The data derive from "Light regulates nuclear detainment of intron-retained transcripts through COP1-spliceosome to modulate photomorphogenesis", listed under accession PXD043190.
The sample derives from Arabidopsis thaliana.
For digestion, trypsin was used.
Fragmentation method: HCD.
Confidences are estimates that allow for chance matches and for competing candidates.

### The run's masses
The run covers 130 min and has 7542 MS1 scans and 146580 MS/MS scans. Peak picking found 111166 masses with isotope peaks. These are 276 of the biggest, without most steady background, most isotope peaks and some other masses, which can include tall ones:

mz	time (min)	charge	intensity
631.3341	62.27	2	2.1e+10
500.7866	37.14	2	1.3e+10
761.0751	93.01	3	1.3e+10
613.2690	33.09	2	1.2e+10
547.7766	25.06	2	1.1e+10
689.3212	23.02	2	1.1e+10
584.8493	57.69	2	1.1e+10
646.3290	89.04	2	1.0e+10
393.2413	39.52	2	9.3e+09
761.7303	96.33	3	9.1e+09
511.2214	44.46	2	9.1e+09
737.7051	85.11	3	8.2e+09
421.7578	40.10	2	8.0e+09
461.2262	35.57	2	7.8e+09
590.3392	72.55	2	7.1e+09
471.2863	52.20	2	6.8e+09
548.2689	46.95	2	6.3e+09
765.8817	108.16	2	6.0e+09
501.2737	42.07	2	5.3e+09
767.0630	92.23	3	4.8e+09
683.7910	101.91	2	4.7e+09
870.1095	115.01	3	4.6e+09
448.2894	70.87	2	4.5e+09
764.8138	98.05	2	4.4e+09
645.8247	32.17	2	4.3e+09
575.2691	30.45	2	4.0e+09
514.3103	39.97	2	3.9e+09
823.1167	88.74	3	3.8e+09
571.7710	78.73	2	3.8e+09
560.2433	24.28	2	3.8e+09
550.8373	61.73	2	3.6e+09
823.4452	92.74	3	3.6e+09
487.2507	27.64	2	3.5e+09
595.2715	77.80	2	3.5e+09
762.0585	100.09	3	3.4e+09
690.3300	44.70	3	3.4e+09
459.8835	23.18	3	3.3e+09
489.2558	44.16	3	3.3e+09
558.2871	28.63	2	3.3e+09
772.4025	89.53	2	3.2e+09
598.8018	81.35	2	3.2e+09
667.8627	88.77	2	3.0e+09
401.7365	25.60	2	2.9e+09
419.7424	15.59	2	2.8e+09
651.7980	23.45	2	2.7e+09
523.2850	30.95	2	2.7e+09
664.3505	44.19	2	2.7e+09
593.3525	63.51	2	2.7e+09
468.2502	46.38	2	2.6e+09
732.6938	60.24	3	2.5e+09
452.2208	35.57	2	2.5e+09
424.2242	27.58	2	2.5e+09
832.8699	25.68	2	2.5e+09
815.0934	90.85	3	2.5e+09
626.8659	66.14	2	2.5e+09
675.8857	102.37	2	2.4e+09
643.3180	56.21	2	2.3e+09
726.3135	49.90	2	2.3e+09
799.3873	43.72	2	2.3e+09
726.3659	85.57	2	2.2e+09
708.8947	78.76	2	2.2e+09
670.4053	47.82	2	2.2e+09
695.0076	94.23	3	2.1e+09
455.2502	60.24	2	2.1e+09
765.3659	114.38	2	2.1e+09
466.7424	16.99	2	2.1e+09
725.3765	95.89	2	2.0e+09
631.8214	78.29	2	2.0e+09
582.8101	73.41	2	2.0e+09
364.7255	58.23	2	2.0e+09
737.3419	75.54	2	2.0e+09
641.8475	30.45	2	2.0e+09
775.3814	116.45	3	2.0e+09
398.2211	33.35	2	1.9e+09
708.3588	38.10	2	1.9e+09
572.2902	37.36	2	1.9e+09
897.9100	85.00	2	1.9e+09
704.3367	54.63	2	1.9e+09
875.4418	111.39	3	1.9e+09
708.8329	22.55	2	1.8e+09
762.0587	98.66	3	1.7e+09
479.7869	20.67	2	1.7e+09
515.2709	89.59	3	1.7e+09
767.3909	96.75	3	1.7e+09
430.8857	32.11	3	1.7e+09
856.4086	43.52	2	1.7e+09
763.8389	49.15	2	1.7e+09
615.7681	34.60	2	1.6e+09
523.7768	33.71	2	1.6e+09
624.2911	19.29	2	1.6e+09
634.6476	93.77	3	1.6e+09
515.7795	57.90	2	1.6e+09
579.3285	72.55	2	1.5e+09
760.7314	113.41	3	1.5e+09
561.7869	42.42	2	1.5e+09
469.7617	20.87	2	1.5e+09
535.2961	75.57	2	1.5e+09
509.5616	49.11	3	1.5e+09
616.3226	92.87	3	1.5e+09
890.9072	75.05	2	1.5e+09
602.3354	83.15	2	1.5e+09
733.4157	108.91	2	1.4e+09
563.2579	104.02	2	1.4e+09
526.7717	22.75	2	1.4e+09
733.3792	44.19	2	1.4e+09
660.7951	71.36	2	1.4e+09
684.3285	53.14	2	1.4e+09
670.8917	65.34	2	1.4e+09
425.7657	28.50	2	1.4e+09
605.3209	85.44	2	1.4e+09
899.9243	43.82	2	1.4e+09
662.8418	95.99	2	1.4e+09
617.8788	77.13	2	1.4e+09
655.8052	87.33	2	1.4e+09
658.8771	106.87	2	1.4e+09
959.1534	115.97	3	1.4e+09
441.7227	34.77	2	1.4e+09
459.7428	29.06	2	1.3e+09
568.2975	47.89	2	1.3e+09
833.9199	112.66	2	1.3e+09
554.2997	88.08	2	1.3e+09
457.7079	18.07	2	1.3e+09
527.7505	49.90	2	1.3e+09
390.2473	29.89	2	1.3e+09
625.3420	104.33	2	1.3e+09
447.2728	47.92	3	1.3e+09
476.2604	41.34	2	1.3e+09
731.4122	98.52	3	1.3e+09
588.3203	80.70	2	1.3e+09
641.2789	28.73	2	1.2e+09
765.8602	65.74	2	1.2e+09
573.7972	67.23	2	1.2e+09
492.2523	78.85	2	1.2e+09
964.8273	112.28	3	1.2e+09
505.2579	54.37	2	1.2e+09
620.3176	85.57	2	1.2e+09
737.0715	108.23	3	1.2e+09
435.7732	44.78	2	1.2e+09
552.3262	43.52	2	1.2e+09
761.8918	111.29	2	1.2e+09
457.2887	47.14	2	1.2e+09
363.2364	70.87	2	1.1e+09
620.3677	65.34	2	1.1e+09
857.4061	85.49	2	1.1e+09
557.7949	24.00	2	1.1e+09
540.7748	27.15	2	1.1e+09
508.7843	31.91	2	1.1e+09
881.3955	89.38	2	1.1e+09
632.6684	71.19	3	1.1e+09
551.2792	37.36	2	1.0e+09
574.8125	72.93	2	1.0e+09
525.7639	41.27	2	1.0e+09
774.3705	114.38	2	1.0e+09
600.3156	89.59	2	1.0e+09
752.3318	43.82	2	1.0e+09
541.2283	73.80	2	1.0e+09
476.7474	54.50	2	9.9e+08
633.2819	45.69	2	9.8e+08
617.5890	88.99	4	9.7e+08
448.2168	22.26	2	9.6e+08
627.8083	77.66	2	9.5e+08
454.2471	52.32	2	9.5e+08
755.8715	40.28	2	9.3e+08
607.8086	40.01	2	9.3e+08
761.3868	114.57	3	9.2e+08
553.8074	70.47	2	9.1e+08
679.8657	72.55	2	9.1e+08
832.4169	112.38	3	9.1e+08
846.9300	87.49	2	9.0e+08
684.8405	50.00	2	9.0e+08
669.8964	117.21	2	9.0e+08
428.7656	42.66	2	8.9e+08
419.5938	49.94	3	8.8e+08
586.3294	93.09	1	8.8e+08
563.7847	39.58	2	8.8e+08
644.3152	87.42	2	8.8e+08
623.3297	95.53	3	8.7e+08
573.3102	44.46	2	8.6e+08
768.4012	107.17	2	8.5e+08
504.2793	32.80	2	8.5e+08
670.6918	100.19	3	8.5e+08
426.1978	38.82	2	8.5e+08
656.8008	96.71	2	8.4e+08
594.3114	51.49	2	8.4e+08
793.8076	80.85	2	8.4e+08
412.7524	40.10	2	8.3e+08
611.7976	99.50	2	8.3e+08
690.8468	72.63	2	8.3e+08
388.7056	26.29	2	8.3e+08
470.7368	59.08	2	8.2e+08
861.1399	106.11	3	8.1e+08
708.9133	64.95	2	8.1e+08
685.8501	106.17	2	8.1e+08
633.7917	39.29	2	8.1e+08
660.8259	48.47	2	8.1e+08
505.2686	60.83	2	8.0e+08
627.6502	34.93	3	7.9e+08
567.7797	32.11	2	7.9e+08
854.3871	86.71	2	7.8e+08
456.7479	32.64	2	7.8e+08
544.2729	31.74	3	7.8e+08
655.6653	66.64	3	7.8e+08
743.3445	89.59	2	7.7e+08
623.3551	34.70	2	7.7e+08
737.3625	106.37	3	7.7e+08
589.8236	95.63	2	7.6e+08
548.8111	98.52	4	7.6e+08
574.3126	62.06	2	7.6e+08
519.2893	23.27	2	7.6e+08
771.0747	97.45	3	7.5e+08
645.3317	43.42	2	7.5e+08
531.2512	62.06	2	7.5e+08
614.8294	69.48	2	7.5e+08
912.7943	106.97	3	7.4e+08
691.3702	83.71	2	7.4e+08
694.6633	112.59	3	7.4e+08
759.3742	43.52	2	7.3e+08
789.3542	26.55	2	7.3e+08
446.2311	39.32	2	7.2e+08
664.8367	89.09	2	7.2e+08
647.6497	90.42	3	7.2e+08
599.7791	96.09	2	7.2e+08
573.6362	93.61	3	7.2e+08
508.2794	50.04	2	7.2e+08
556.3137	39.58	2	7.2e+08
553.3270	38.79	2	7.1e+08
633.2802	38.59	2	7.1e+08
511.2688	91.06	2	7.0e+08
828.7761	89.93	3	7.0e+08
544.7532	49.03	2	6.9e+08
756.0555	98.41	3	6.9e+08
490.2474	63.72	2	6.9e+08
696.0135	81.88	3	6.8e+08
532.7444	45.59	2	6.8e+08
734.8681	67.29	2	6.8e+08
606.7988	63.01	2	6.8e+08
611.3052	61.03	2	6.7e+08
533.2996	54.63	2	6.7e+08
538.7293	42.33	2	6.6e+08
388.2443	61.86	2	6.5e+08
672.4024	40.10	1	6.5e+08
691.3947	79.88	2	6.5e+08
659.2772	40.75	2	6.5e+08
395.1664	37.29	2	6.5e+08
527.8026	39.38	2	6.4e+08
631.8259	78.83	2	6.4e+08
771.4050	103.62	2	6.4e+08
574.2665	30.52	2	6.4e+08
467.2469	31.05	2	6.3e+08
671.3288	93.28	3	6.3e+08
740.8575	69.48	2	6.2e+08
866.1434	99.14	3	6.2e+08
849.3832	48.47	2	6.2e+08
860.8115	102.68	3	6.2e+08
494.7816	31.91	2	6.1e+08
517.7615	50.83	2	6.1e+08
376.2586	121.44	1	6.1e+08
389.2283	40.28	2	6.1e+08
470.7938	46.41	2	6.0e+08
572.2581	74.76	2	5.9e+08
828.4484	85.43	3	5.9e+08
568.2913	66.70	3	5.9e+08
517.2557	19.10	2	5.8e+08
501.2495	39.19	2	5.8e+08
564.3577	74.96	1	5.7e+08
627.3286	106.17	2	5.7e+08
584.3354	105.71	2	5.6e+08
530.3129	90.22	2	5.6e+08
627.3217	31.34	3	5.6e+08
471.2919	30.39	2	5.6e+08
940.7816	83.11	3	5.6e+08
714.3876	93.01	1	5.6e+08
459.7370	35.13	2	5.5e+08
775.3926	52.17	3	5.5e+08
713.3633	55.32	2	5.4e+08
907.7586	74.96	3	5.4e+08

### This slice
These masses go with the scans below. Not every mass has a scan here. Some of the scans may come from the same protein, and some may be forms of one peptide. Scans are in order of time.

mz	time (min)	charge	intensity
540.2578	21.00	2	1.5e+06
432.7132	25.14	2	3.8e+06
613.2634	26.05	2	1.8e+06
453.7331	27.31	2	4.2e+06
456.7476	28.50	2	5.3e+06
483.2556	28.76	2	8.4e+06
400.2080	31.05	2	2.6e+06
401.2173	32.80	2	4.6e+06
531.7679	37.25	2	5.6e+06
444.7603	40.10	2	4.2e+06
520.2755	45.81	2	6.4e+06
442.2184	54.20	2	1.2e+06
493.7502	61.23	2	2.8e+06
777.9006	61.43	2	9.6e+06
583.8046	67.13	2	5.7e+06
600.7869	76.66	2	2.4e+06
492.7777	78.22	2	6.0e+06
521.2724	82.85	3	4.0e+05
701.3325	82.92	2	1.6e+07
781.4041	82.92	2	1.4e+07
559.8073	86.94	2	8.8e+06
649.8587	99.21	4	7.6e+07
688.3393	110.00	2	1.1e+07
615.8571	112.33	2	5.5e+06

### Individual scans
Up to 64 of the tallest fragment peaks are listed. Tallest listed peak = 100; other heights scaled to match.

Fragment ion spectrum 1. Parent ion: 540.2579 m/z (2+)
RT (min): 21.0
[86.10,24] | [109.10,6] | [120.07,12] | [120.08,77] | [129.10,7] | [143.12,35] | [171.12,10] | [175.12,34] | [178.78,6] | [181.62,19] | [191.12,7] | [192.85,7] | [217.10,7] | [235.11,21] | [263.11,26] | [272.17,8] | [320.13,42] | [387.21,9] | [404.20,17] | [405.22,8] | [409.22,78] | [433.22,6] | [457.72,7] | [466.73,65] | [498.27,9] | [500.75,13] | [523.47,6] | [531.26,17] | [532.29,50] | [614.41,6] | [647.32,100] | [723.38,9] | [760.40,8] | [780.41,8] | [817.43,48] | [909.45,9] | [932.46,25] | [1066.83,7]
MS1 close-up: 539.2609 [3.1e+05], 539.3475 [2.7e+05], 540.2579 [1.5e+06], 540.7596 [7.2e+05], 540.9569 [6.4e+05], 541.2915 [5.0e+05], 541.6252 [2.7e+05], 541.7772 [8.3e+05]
Best match: FDGIDKNDR - confident, 99%
From: Cellulose synthase A catalytic subunit 3 [UDP-forming] (CESA3, Q941L0)
Peak labels: {"y1": 175.12, "y3": 404.20, "y4": 532.29, "y5": 647.32, "y6": 760.40, "y7": 817.43, "y7^2+": 409.22, "y8": 932.46, "y8^2+": 466.73, "b2": 263.11, "b3": 320.13, "b4": 433.22, "y8-18^2+": 457.72, "a2": 235.11, "a4": 405.22, "precursor-18^2+": 531.26, "internal GI-28": 143.12, "internal GI": 171.12, "L/I immonium": 86.10, "F immonium": 120.08}

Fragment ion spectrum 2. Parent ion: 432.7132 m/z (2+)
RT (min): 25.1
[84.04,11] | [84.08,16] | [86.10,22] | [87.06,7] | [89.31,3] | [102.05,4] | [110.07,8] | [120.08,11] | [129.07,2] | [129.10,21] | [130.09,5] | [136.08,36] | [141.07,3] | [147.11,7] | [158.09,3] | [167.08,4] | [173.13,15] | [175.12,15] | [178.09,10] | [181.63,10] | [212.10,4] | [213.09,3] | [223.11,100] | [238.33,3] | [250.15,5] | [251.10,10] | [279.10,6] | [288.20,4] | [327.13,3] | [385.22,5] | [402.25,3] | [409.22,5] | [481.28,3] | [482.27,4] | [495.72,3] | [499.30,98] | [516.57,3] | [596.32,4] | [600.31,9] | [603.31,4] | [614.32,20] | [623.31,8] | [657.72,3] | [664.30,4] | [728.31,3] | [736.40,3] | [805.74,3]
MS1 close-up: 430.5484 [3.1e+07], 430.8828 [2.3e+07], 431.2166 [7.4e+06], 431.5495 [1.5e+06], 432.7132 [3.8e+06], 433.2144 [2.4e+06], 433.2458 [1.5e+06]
Best match: SYDPNLR - confident, 99%
From: Probable fructokinase-1 (At2g31390, Q9SID0) (or a close relative)
Peak labels: {"y1": 175.12, "y2": 288.20, "y3": 402.25, "y4": 499.30, "y4^2+": 250.15, "y5": 614.32, "b2": 251.10, "y1-17": 158.09, "y3-17": 385.22, "y4-17": 482.27, "y5-18": 596.32, "a2": 223.11, "internal PN": 212.10, "internal DP": 213.09, "internal YD": 279.10, "internal DPN": 327.13, "L/I immonium": 86.10, "N immonium": 87.06, "Y immonium": 136.08}

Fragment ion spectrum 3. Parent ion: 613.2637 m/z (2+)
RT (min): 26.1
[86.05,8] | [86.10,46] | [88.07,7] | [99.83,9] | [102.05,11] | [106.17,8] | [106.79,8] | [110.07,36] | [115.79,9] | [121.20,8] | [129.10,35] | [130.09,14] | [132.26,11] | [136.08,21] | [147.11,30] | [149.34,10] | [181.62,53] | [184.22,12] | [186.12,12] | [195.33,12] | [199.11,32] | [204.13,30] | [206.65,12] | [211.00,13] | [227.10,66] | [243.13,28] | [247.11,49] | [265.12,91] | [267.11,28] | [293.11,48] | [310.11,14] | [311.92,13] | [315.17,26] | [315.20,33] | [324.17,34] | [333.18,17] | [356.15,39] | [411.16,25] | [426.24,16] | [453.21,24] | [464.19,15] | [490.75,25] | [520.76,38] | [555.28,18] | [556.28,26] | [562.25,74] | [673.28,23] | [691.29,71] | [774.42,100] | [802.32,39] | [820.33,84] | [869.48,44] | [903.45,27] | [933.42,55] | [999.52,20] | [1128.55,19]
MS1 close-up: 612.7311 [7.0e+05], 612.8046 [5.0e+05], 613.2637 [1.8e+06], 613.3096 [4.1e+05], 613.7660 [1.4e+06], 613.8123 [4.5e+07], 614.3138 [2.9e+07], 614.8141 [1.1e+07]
Best match: EYLEEGGDEGK - confident, 99%
From: Uncharacterized protein (C24_LOCUS20747, A0A5S9Y128)
Peak labels: {"y1": 147.11, "y2": 204.13, "y3": 333.18, "y6": 562.25, "y7": 691.29, "y8": 820.33, "y9": 933.42, "b2": 293.11, "y1-18": 129.10, "y1-17": 130.09, "y2-18": 186.12, "y3-18": 315.17, "y7-18": 673.28, "y8-18": 802.32, "a1": 102.05, "a2": 265.12, "internal LE": 243.13, "L/I immonium": 86.10, "Y immonium": 136.08}

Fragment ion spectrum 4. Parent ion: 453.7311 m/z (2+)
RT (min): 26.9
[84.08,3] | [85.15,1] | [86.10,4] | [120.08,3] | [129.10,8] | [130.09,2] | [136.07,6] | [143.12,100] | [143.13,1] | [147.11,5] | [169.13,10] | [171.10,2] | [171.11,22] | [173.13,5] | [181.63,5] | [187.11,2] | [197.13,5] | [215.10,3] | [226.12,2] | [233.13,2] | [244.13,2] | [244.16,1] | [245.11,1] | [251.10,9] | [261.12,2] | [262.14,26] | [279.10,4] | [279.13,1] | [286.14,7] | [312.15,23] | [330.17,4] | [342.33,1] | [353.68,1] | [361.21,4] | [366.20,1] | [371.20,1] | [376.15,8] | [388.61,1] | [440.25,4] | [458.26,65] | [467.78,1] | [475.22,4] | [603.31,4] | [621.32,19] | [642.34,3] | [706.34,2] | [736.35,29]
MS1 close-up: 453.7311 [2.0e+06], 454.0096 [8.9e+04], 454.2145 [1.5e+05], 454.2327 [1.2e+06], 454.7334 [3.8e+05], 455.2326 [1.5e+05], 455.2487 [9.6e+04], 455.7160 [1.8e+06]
Best match: AVDYPVDK - confident, 99%
From: Cellulose synthase A catalytic subunit 3 [UDP-forming] (CESA3, Q941L0) (or a close relative)
Peak labels: {"y1": 147.11, "y2": 262.14, "y3": 361.21, "y4": 458.26, "y5": 621.32, "y6": 736.35, "b2": 171.11, "b3": 286.14, "y1-18": 129.10, "y1-17": 130.09, "y2-18": 244.13, "y2-17": 245.11, "y4-18": 440.25, "y5-18": 603.31, "a2": 143.12, "internal PV-28": 169.13, "internal VD-28": 187.11, "internal PV": 197.13, "internal VD": 215.10, "internal YP-28": 233.13, "internal DY-28": 251.10, "internal YP": 261.12, "internal DY": 279.10, "internal PVD": 312.15, "internal DYP": 376.15, "internal VDYP": 475.22, "K-17 immonium": 84.08, "Y immonium": 136.07}

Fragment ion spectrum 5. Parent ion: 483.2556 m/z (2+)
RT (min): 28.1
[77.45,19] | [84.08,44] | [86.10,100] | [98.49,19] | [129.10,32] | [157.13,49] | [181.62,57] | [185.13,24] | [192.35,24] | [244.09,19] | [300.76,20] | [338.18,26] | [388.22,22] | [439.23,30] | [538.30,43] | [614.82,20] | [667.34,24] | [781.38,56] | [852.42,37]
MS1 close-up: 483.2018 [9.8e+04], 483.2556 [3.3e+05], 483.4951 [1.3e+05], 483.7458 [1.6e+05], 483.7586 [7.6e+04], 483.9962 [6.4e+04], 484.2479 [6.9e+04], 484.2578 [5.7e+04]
Best match: LANEVTYR - confident, 99%
From: DNA helicase (C24_LOCUS7248, A0A5S9WWT1)
Peak labels: {"y2": 338.18, "y3": 439.23, "y4": 538.30, "y5": 667.34, "y6": 781.38, "y7": 852.42, "b2": 185.13, "a2": 157.13, "internal NE": 244.09, "L/I immonium": 86.10}

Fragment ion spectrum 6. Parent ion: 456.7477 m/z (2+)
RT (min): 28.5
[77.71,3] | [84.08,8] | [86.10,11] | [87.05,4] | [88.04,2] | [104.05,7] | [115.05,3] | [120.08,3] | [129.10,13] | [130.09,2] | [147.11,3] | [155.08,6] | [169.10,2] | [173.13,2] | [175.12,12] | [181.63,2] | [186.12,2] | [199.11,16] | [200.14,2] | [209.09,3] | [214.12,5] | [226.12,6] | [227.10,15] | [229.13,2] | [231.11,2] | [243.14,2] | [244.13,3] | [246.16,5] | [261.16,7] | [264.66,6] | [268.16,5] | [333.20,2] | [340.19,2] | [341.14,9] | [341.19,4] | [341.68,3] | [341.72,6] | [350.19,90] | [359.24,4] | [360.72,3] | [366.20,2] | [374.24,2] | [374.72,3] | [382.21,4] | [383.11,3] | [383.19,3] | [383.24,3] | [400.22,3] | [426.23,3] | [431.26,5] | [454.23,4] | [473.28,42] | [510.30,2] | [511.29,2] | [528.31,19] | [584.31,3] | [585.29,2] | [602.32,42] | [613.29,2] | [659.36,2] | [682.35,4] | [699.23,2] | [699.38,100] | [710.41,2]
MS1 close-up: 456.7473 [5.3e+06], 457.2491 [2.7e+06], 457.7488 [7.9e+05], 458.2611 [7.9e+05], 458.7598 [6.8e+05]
Best match: GGVPENIAR - confident, 99%
From: Large ribosomal subunit protein uL16c (rpl16, P56793)
Peak labels: {"y1": 175.12, "y2": 246.16, "y3": 359.24, "y4": 473.28, "y5": 602.32, "y6": 699.38, "y6^2+": 350.19, "b2": 115.05, "b3": 214.12, "y2-17": 229.13, "y5-18": 584.31, "y5-17": 585.29, "y6-17": 682.35, "y6-18^2+": 341.19, "y6-17^2+": 341.68, "a2": 87.05, "a3": 186.12, "internal PE-28": 199.11, "internal PE-18": 209.09, "internal PE": 227.10, "internal PEN": 341.14, "internal GVPE": 383.19, "internal PENI": 454.23, "L/I immonium": 86.10}

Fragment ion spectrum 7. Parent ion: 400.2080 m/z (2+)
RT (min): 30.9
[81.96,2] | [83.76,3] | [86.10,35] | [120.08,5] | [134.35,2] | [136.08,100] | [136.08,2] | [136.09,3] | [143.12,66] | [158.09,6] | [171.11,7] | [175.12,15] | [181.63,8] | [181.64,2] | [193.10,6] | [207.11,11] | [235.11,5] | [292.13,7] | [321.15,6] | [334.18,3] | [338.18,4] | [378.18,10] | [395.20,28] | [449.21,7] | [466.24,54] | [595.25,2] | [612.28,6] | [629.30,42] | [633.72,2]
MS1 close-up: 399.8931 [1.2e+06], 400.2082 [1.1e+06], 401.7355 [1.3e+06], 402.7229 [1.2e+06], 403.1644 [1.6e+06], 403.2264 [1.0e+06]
Best match: GLYAGYR - confident, 99%
From: S-adenosylmethionine carrier 1, chloroplastic/mitochondrial (SAMC1, Q94AG6)
Peak labels: {"y1": 175.12, "y2": 338.18, "y3": 395.20, "y4": 466.24, "y5": 629.30, "b2": 171.11, "b3": 334.18, "y1-17": 158.09, "y2-17": 321.15, "y3-17": 378.18, "y4-17": 449.21, "y5-17": 612.28, "a2": 143.12, "internal YA-28": 207.11, "internal YA": 235.11, "internal YAG": 292.13, "L/I immonium": 86.10, "Y immonium": 136.08}

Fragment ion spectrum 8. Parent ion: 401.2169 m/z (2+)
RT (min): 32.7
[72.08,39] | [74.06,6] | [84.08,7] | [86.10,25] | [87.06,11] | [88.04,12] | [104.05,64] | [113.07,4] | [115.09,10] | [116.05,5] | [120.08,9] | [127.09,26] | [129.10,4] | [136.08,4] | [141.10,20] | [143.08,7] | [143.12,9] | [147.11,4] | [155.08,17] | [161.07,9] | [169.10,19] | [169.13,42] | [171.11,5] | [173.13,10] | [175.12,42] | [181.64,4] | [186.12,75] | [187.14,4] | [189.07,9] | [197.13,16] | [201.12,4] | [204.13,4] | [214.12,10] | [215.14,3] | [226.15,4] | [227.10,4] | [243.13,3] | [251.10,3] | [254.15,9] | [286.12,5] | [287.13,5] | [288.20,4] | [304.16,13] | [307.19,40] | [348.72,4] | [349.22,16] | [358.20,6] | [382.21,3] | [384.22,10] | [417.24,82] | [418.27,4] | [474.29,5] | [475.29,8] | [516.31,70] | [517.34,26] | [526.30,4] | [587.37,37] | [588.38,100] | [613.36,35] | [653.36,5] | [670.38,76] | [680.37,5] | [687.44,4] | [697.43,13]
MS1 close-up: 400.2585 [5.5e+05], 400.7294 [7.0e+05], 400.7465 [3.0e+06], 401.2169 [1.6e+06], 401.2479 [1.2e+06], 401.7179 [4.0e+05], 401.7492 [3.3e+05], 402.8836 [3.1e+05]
Best match: MGPVLER - confident, 99%
From: PsbP domain-containing protein 5, chloroplastic (PPD5, P82715)
Peak labels: {"y1": 175.12, "y2": 304.16, "y3": 417.24, "y4": 516.31, "y5": 613.36, "y5^2+": 307.19, "y6": 670.38, "b2": 189.07, "b3": 286.12, "y2-17": 287.13, "y6-17": 653.36, "a2": 161.07, "internal GP-28": 127.09, "internal GP": 155.08, "internal PV-28": 169.13, "internal PV": 197.13, "internal LE-28": 215.14, "internal LE": 243.13, "internal GPV": 254.15, "V immonium": 72.08, "L/I immonium": 86.10, "M immonium": 104.05}

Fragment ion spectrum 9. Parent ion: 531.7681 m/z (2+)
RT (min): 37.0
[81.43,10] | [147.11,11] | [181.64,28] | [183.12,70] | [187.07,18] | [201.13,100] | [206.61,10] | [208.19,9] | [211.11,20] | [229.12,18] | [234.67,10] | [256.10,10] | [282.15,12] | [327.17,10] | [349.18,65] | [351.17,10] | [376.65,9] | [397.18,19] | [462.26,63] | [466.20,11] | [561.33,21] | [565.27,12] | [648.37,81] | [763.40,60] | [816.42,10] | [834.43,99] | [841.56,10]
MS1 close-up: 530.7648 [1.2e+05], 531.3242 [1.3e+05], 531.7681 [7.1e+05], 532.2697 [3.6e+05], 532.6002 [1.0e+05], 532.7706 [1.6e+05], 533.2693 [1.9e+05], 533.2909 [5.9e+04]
Best match: EVADSVLSDK - confident, 99%
From: PsbP domain-containing protein 5, chloroplastic (PPD5, P82715)
Peak labels: {"y1": 147.11, "y3": 349.18, "y4": 462.26, "y5": 561.33, "y6": 648.37, "y7": 763.40, "y8": 834.43, "b2": 229.12, "y8-18": 816.42, "b2-18": 211.11, "b3-18": 282.15, "b4-18": 397.18, "a2": 201.13, "internal AD": 187.07}

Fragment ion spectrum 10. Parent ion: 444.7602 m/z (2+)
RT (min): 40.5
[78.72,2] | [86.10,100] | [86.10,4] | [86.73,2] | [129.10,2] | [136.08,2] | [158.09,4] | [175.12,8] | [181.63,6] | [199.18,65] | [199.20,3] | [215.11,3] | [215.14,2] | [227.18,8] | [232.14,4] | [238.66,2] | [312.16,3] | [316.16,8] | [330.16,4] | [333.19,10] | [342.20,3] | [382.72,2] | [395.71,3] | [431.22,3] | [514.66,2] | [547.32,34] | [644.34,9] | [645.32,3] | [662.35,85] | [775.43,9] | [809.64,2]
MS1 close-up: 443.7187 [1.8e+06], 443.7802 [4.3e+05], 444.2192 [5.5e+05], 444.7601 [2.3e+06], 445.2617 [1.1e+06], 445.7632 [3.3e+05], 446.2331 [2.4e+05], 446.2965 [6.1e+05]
Best match: LLDITGTR - likely, 75%
From: Putative non-LTR retroelement reverse transcriptase (At2g28980, O81068), if the peptide is right
Peak labels: {"y1": 175.12, "y3": 333.19, "y5": 547.32, "y6": 662.35, "y7": 775.43, "b2": 227.18, "b3": 342.20, "y1-17": 158.09, "y3-17": 316.16, "y6-18": 644.34, "y6-17": 645.32, "a2": 199.18, "internal IT": 215.14, "internal DIT-18": 312.16, "internal DIT": 330.16, "L/I immonium": 86.10}

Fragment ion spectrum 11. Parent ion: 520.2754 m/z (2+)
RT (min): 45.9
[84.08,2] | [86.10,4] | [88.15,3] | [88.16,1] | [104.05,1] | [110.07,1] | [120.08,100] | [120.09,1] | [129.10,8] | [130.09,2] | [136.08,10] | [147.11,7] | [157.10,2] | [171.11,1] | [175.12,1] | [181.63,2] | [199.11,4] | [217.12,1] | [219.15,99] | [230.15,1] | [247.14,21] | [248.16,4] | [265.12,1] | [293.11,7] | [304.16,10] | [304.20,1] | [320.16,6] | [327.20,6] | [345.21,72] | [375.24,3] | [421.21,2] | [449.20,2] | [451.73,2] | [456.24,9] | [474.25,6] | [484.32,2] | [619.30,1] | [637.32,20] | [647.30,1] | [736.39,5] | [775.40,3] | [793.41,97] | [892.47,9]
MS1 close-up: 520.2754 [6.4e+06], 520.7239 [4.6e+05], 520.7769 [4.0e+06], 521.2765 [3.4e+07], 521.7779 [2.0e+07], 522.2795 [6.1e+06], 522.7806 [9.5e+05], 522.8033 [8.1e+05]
Best match: FVGVYEPTK - confident, 99%
From: S-adenosylmethionine carrier 1, chloroplastic/mitochondrial (SAMC1, Q94AG6)
Peak labels: {"y1": 147.11, "y2": 248.16, "y3": 345.21, "y4": 474.25, "y5": 637.32, "y6": 736.39, "y7": 793.41, "y8": 892.47, "b2": 247.14, "b3": 304.16, "y1-18": 129.10, "y1-17": 130.09, "y2-18": 230.15, "y3-18": 327.20, "y4-18": 456.24, "y5-18": 619.30, "y7-18": 775.40, "a2": 219.15, "internal VG": 157.10, "internal PT-28": 171.11, "internal PT": 199.11, "internal YE-28": 265.12, "internal YE": 293.11, "internal GVY": 320.16, "internal GVYE": 449.20, "K-17 immonium": 84.08, "F immonium": 120.08, "Y immonium": 136.08}

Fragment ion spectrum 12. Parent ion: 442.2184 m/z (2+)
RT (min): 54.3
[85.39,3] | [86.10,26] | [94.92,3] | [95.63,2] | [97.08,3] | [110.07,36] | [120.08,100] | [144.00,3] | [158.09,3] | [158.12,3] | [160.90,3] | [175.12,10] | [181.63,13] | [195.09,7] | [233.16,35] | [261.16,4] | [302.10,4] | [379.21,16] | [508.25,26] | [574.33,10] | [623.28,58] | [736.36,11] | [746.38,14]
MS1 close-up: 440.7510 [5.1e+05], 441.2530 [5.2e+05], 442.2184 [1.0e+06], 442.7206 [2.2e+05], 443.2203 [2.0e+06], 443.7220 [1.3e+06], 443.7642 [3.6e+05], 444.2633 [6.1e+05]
Best match: FLDEGFR - possible, 50%; alternatively FIDEGFR - possible, 50%
From: Protein trichome birefringence-like 10 (TBL10, Q9LDG2) (or a close relative)
Peak labels, assuming the first: {"y1": 175.12, "y3": 379.21, "y4": 508.25, "y5": 623.28, "y6": 736.36, "b2": 261.16, "y1-17": 158.09, "a2": 233.16, "internal DEG": 302.10, "L/I immonium": 86.10, "F immonium": 120.08}

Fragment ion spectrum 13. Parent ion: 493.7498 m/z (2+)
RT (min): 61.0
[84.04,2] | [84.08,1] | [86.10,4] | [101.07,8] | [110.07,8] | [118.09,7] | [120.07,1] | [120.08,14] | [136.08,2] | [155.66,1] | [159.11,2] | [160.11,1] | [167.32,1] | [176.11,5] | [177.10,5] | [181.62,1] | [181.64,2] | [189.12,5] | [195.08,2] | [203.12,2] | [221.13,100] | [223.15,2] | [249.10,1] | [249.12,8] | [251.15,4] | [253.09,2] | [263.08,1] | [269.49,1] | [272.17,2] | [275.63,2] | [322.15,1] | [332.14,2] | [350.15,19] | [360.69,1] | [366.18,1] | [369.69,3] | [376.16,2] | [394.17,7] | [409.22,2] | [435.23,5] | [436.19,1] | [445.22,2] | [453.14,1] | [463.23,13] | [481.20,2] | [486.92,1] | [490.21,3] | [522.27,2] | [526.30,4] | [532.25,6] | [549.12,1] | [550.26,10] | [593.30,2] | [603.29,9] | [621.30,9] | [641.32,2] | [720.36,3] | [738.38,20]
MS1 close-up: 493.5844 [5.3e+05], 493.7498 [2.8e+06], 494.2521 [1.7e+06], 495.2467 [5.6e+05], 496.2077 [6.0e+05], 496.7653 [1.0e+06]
Best match: TFPDHLSAV - probable, 95%
From: S-adenosylmethionine carrier 1, chloroplastic/mitochondrial (SAMC1, Q94AG6)
Peak labels: {"y1": 118.09, "y2": 189.12, "y5": 526.30, "y7": 738.38, "y7^2+": 369.69, "b2": 249.12, "y7-18": 720.36, "y7-18^2+": 360.69, "a2": 221.13, "internal HL-28": 223.15, "internal HL": 251.15, "internal DH": 253.09, "internal PDH": 350.15, "internal DHL": 366.18, "internal HLSA": 409.22, "internal PDHL": 463.23, "internal PDHLS": 550.26, "internal PDHLSA": 621.30, "L/I immonium": 86.10, "H immonium": 110.07, "F immonium": 120.08}

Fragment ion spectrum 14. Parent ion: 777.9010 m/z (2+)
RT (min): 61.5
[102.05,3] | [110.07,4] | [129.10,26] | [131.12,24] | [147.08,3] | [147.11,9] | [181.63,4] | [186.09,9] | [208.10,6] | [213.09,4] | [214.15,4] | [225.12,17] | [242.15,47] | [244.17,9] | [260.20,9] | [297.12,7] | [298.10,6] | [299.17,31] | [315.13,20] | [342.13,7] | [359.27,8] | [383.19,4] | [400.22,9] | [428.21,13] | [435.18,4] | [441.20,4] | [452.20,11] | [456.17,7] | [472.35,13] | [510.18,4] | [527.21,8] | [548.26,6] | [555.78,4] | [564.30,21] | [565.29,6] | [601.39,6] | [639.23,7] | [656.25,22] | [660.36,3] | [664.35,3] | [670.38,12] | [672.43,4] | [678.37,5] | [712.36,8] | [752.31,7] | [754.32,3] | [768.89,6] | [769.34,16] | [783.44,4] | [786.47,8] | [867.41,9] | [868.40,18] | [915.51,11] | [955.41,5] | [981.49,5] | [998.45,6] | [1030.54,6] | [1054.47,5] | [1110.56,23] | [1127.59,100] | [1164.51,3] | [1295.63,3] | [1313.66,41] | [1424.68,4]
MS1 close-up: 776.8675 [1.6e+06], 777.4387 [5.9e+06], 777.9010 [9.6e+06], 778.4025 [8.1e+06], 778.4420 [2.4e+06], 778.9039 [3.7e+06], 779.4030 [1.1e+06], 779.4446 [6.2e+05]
Best match: IQGEPDENAEIVLK - confident, 99%
From: Caffeoylshikimate esterase (CSE, Q9C942)
Peak labels: {"y1": 147.11, "y2": 260.20, "y3": 359.27, "y4": 472.35, "y5": 601.39, "y6": 672.43, "y7": 786.47, "y8": 915.51, "y9": 1030.54, "y10": 1127.59, "y10^2+": 564.30, "y12": 1313.66, "b2": 242.15, "b3": 299.17, "b4": 428.21, "b7": 769.34, "y1-18": 129.10, "y10-17": 1110.56, "y10-17^2+": 555.78, "y13-18^2+": 712.36, "b2-17": 225.12, "b7-17": 752.31, "a2": 214.15, "a4": 400.22, "precursor-18^2+": 768.89, "internal QG": 186.09, "internal PD": 213.09, "internal QGE-18": 297.12, "internal QGE": 315.13, "internal EPD": 342.13, "internal PDEN": 456.17, "internal PDENA": 527.21, "internal PDENAE": 656.25, "E immonium": 102.05}

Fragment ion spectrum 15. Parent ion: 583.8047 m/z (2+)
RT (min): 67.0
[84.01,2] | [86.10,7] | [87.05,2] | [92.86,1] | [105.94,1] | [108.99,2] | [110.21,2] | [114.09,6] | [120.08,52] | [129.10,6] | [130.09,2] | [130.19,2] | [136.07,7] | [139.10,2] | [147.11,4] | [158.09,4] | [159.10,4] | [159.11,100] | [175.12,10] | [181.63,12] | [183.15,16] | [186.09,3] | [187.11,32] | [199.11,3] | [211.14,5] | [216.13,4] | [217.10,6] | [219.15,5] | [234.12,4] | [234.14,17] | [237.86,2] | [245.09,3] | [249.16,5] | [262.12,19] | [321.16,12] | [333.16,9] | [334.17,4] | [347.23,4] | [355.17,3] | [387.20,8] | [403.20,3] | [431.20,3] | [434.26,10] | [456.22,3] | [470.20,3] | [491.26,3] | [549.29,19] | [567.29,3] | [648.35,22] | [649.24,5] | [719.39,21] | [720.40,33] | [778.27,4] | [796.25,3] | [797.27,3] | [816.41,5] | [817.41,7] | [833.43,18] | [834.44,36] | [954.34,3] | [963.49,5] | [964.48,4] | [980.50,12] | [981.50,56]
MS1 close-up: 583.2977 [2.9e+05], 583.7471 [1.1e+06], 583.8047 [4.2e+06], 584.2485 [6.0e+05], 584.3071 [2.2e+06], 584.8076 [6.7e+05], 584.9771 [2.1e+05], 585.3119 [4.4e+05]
Best match: SVFNAVDSISK - confident, 99%
From: Mevalonate kinase (At5g27450, P46086)
Peak labels: {"y1": 147.11, "y2": 234.14, "y3": 347.23, "y4": 434.26, "y5": 549.29, "y6": 648.35, "y7": 719.39, "y8": 833.43, "y9": 980.50, "b2": 187.11, "y1-18": 129.10, "y1-17": 130.09, "y2-18": 216.13, "y8-17": 816.41, "a2": 159.11, "internal NA-28": 158.09, "internal NA": 186.09, "internal FN-28": 234.12, "internal FN": 262.12, "internal FNA": 333.16, "L/I immonium": 86.10, "N immonium": 87.05, "F immonium": 120.08}

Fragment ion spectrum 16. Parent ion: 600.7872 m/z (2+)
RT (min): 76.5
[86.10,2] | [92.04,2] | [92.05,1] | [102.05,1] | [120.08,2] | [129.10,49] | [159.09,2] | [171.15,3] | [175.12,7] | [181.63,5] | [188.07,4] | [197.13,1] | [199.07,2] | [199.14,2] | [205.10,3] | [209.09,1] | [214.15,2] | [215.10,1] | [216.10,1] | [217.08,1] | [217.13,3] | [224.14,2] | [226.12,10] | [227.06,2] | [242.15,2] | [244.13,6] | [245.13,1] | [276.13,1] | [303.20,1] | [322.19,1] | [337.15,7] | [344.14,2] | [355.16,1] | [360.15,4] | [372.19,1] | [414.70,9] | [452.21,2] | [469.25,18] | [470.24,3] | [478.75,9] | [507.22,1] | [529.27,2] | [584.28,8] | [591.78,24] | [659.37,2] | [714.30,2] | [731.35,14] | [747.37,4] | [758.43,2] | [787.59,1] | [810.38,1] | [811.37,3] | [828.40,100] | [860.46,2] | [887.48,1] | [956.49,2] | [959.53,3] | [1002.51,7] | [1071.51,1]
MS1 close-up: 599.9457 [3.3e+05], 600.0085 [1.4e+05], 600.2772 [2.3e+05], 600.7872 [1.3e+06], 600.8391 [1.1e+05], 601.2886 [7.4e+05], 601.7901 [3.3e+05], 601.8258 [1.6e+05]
Best match: EDKPFDFFR - confident, 99%
From: S-adenosylmethionine carrier 1, chloroplastic/mitochondrial (SAMC1, Q94AG6)
Peak labels: {"y1": 175.12, "y2": 322.19, "y3": 469.25, "y4": 584.28, "y5": 731.35, "y6": 828.40, "y6^2+": 414.70, "y7": 956.49, "y7^2+": 478.75, "y6-18": 810.38, "y6-17": 811.37, "y7-17^2+": 470.24, "b2-18": 227.06, "b3-18": 355.16, "b4-18": 452.21, "a1": 102.05, "a2": 217.08, "precursor-18^2+": 591.78, "internal PF-28": 217.13, "internal DK": 244.13, "internal PF": 245.13, "internal PFD": 360.15, "internal PFDF": 507.22, "F immonium": 120.08}

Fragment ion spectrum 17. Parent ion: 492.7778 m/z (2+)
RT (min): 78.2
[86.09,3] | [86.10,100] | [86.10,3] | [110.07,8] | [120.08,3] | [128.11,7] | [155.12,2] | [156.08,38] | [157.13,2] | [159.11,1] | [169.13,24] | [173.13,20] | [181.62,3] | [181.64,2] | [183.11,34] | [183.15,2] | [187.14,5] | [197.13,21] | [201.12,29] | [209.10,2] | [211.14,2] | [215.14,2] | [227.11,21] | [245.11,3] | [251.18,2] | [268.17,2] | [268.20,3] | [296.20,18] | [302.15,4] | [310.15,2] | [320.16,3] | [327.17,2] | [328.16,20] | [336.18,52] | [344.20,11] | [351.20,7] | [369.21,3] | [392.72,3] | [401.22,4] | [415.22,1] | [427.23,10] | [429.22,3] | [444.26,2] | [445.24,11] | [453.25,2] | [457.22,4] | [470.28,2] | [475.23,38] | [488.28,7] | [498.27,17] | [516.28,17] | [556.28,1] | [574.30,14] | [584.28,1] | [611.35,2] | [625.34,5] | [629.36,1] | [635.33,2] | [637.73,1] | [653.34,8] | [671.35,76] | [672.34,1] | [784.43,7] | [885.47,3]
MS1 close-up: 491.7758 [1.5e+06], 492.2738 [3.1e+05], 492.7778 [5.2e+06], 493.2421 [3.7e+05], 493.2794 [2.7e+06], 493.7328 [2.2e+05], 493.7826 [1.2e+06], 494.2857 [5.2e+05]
Best match: VTIPVFTAH - confident, 99%
From: Caffeoylshikimate esterase (CSE, Q9C942)
Peak labels: {"y1": 156.08, "y2": 227.11, "y3": 328.16, "y4": 475.23, "y5": 574.30, "y6": 671.35, "y6^2+": 336.18, "y7": 784.43, "y7^2+": 392.72, "y8": 885.47, "b2": 201.12, "y2-18": 209.10, "y3-18": 310.15, "y4-18": 457.22, "y5-18": 556.28, "y6-18": 653.34, "y6-18^2+": 327.17, "b2-18": 183.11, "b3-18": 296.20, "a2": 173.13, "internal PV-28": 169.13, "internal IP-28": 183.15, "internal TI-28": 187.14, "internal PV": 197.13, "internal IP": 211.14, "internal TI": 215.14, "internal FTA-18": 302.15, "internal FTA": 320.16, "internal PVF": 344.20, "internal PVFT": 445.24, "internal PVFTA": 516.28, "L/I immonium": 86.10, "H immonium": 110.07, "F immonium": 120.08}

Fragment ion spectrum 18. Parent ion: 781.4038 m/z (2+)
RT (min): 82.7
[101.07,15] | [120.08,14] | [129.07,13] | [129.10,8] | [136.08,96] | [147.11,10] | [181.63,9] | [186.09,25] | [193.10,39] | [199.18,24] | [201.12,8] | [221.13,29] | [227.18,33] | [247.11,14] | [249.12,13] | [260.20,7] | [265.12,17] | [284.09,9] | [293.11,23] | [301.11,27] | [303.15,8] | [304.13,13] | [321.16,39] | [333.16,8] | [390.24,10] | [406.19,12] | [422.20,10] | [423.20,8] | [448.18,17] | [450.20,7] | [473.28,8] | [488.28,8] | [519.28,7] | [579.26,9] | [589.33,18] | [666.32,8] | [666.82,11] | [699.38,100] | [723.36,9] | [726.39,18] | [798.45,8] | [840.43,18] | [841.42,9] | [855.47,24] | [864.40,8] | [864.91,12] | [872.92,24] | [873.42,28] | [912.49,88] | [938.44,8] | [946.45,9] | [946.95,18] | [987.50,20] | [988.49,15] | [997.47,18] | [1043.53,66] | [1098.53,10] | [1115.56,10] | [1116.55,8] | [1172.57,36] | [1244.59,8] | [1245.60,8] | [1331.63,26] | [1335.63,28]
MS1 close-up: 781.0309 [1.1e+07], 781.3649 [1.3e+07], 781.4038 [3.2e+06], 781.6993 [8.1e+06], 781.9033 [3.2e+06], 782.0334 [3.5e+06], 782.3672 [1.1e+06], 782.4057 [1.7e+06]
Best match: ILYEMGGVPENIAR - confident, 99%
From: Large ribosomal subunit protein uL16c (rpl16, P56793)
Peak labels: {"y4": 473.28, "y6": 699.38, "y7": 798.45, "y8": 855.47, "y9": 912.49, "y10": 1043.53, "y11": 1172.57, "y12": 1335.63, "b2": 227.18, "b3": 390.24, "b4": 519.28, "a2": 199.18, "internal YE-28": 265.12, "internal YE": 293.11, "internal LYE": 406.19, "Y immonium": 136.08}
Probable second peptide in the scan: GAGYTFGQDISEQFNHTNNLK (3+, m/z 781.03): b2 129.07, y1 147.11, b3 186.09, y2 260.20, b5 450.20, y4 488.28, y5 589.33, y6 726.39, y7 840.43, y8 987.50, y9 1115.56, y11 1331.63

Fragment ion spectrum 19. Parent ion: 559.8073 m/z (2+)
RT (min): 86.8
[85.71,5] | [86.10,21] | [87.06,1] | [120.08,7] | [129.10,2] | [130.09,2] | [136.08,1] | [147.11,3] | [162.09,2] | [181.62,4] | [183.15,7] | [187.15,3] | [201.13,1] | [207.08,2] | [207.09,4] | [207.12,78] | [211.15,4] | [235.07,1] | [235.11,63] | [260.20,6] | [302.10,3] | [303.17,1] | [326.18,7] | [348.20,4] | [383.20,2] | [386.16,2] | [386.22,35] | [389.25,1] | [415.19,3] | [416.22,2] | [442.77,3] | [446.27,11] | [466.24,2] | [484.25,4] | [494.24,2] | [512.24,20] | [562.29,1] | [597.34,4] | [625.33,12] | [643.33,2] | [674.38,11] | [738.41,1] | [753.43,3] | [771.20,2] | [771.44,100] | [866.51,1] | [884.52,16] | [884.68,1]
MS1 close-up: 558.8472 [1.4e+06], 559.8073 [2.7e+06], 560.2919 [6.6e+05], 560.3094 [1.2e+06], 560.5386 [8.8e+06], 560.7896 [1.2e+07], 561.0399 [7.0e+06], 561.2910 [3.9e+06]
Best match: SFLPLDGEIK - confident, 99%
From: Caffeoylshikimate esterase (CSE, Q9C942)
Peak labels: {"y1": 147.11, "y2": 260.20, "y3": 389.25, "y4": 446.27, "y6": 674.38, "y7": 771.44, "y7^2+": 386.22, "y8": 884.52, "y8^2+": 442.77, "b2": 235.11, "b3": 348.20, "y1-18": 129.10, "y1-17": 130.09, "y7-18": 753.43, "y8-18": 866.51, "a2": 207.12, "internal LP-28": 183.15, "internal LP": 211.15, "internal DGE": 302.10, "internal PLD": 326.18, "internal PLDG": 383.20, "internal LDGE": 415.19, "internal PLDGE": 512.24, "internal PLDGEI": 625.33, "L/I immonium": 86.10, "F immonium": 120.08}

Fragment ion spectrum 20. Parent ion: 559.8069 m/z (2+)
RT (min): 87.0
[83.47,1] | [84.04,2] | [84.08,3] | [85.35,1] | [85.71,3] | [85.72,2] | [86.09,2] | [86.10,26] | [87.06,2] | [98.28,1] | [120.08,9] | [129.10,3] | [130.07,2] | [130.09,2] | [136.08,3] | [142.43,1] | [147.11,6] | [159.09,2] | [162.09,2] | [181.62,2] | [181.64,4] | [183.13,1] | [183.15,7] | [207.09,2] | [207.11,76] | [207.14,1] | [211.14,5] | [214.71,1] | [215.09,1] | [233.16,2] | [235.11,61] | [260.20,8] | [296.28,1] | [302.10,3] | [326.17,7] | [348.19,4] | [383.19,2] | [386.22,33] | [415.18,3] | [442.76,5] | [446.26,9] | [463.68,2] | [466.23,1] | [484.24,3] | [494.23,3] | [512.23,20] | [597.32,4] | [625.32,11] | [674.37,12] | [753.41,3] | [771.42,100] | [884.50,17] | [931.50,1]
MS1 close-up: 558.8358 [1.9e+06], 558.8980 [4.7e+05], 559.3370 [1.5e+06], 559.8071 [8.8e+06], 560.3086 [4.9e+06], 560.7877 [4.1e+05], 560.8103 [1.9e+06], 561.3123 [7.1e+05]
Same precursor as scan 19 and at about the same time. Shared peaks include scan 19's y1, y2, y4, y6, y7, y7^2+, y8 and y8^2+.
Best match: SFLPLDGEIK - confident, 99%
From: Caffeoylshikimate esterase (CSE, Q9C942)
Peak labels: {"y1": 147.11, "y2": 260.20, "y4": 446.26, "y6": 674.37, "y7": 771.42, "y7^2+": 386.22, "y8": 884.50, "y8^2+": 442.76, "b2": 235.11, "b3": 348.19, "y1-18": 129.10, "y1-17": 130.09, "y7-18": 753.41, "a2": 207.11, "internal LP-28": 183.15, "internal LP": 211.14, "internal DGE": 302.10, "internal PLD": 326.17, "internal LDGE": 415.18, "internal PLDGE": 512.23, "internal PLDGEI": 625.32, "E-18 immonium": 84.04, "K-17 immonium": 84.08, "L/I immonium": 86.10, "F immonium": 120.08}

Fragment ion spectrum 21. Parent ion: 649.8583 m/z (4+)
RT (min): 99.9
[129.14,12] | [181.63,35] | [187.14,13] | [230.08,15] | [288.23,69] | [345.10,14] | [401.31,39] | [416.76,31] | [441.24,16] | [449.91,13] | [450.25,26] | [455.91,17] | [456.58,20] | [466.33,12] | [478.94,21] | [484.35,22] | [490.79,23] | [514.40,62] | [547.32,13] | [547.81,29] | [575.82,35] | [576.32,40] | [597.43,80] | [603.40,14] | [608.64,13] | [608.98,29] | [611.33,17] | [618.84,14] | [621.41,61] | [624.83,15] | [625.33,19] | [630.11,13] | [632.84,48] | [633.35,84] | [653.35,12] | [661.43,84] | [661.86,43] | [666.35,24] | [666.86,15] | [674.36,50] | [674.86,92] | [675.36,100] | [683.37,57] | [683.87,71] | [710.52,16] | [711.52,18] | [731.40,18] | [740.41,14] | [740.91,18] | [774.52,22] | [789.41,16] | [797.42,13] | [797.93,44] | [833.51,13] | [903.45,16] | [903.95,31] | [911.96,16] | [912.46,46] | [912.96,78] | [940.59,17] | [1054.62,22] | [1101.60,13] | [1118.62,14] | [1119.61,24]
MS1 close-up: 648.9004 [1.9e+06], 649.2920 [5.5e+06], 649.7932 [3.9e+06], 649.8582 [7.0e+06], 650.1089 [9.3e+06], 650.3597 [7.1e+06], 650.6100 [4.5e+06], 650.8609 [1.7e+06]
Best match: unidentified

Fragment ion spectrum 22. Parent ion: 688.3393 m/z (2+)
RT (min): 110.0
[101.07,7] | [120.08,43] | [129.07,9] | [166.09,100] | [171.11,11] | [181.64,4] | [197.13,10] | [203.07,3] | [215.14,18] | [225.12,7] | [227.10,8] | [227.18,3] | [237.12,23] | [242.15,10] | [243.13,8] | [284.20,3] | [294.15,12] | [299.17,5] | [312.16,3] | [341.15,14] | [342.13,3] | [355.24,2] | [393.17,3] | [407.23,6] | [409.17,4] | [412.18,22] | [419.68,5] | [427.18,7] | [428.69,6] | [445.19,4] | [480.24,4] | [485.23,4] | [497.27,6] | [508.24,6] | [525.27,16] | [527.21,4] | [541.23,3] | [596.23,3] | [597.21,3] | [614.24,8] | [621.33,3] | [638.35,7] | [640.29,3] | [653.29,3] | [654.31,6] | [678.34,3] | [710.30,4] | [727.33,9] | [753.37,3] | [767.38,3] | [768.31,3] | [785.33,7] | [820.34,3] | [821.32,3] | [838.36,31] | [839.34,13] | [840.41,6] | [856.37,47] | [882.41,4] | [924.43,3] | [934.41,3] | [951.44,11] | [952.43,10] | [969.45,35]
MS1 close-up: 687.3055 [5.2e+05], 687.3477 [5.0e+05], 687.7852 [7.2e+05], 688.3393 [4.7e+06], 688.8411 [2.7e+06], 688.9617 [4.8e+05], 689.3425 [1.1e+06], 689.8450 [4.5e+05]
Best match: ELSDPENALIGAF - confident, 99%
From: S-adenosylmethionine carrier 1, chloroplastic/mitochondrial (SAMC1, Q94AG6)
Peak labels: {"y1": 166.09, "y2": 237.12, "y3": 294.15, "y4": 407.23, "b2": 243.13, "b4": 445.19, "b7": 785.33, "b8": 856.37, "b9": 969.45, "b2-18": 225.12, "b3-18": 312.16, "b4-18": 427.18, "b7-17": 768.31, "b8-18": 838.36, "b8-17": 839.34, "b9-18": 951.44, "b9-17": 952.43, "a2": 215.14, "internal GA-28": 101.07, "internal GA": 129.07, "internal IG": 171.11, "internal SD": 203.07, "internal PE": 227.10, "internal LI": 227.18, "internal IGA": 242.15, "internal LIG": 284.20, "internal NAL": 299.17, "internal PEN": 341.15, "internal DPE": 342.13, "internal ALIG": 355.24, "internal PENA": 412.18, "internal PENAL": 525.27, "internal PENALI": 638.35, "F immonium": 120.08}

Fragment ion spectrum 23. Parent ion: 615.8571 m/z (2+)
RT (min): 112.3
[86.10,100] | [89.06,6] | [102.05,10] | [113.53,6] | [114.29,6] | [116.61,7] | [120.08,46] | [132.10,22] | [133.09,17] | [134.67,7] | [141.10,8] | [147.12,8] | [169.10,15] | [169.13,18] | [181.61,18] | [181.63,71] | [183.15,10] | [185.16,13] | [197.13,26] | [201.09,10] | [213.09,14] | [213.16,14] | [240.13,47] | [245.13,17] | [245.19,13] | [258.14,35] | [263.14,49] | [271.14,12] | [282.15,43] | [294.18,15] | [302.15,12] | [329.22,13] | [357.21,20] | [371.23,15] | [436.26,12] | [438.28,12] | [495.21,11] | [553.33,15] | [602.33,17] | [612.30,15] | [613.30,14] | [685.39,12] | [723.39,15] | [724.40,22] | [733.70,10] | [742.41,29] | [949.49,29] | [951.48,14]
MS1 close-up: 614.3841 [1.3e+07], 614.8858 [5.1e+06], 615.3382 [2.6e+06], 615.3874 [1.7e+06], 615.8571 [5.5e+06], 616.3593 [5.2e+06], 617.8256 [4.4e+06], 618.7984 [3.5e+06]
Best match: VSAVLTNGPFIL - confident, 99%
From: Cellulose synthase A catalytic subunit 3 [UDP-forming] (CESA3, Q941L0)
Peak labels: {"y1": 132.10, "y2": 245.19, "b3": 258.14, "b4": 357.21, "b7": 685.39, "b8": 742.41, "b2-18": 169.10, "b3-18": 240.13, "b6-18": 553.33, "b8-18": 724.40, "a4": 329.22, "internal GPF": 302.15, "internal SAVL": 371.23, "L/I immonium": 86.10, "F immonium": 120.08}

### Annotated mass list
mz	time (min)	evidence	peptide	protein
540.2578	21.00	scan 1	FDGIDKNDR	CESA3
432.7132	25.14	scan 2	SYDPNLR	At2g31390 (or a close relative)
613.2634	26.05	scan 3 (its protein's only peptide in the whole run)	EYLEEGGDEGK	Uncharacterized protein (A0A5S9Y128) (rests on one peptide)
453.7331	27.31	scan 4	AVDYPVDK	CESA3 (or a close relative)
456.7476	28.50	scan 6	GGVPENIAR	rpl16
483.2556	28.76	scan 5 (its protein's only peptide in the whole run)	LANEVTYR	DNA helicase (A0A5S9WWT1) (rests on one peptide)
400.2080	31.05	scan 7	GLYAGYR	SAMC1
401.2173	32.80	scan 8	MGPVLER	PPD5
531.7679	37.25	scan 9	EVADSVLSDK	PPD5
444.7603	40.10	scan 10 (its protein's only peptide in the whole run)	LLDITGTR (uncertain)	Putative non-LTR retroelement reverse transcriptase (O81068), if the peptide is right (rests on one peptide)
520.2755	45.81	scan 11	FVGVYEPTK	SAMC1
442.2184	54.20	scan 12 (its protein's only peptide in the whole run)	FLDEGFR (I or L uncertain)	TBL10 (or a close relative) (rests on one peptide)
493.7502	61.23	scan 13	TFPDHLSAV	SAMC1
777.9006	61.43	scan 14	IQGEPDENAEIVLK	CSE
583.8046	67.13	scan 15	SVFNAVDSISK	At5g27450
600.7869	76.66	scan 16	EDKPFDFFR	SAMC1
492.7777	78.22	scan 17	VTIPVFTAH	CSE
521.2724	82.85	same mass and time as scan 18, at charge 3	ILYEMGGVPENIAR	rpl16
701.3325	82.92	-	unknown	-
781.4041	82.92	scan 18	ILYEMGGVPENIAR	rpl16
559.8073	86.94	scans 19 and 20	SFLPLDGEIK	CSE
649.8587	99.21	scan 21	unknown	-
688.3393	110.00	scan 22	ELSDPENALIGAF	SAMC1
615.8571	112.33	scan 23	VSAVLTNGPFIL	CESA3

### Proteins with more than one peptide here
- Scans 1, 4 and 23: 3 peptides of Cellulose synthase A catalytic subunit 3 [UDP-forming] (CESA3, Q941L0). These scans cover residues 364-371, 531-542 and 581-589 of its 1065 residues. 1 of the peptides could also come from a close relative.
- Scans 6 and 18: 2 peptides of Large ribosomal subunit protein uL16c (rpl16, P56793). These scans cover residues 102-115 of its 135 residues.
- Scans 7, 11, 13, 16 and 22: 5 peptides of S-adenosylmethionine carrier 1, chloroplastic/mitochondrial (SAMC1, Q94AG6). These scans cover residues 44-52, 114-122, 128-136, 186-192 and 223-235 of its 325 residues.
- Scans 8 and 9: 2 peptides of PsbP domain-containing protein 5, chloroplastic (PPD5, P82715). These scans cover residues 178-187 and 266-272 of its 297 residues.
- Scans 14, 17, 19 and 20: 3 peptides of Caffeoylshikimate esterase (CSE, Q9C942). These scans cover residues 55-64, 256-264 and 301-314 of its 332 residues.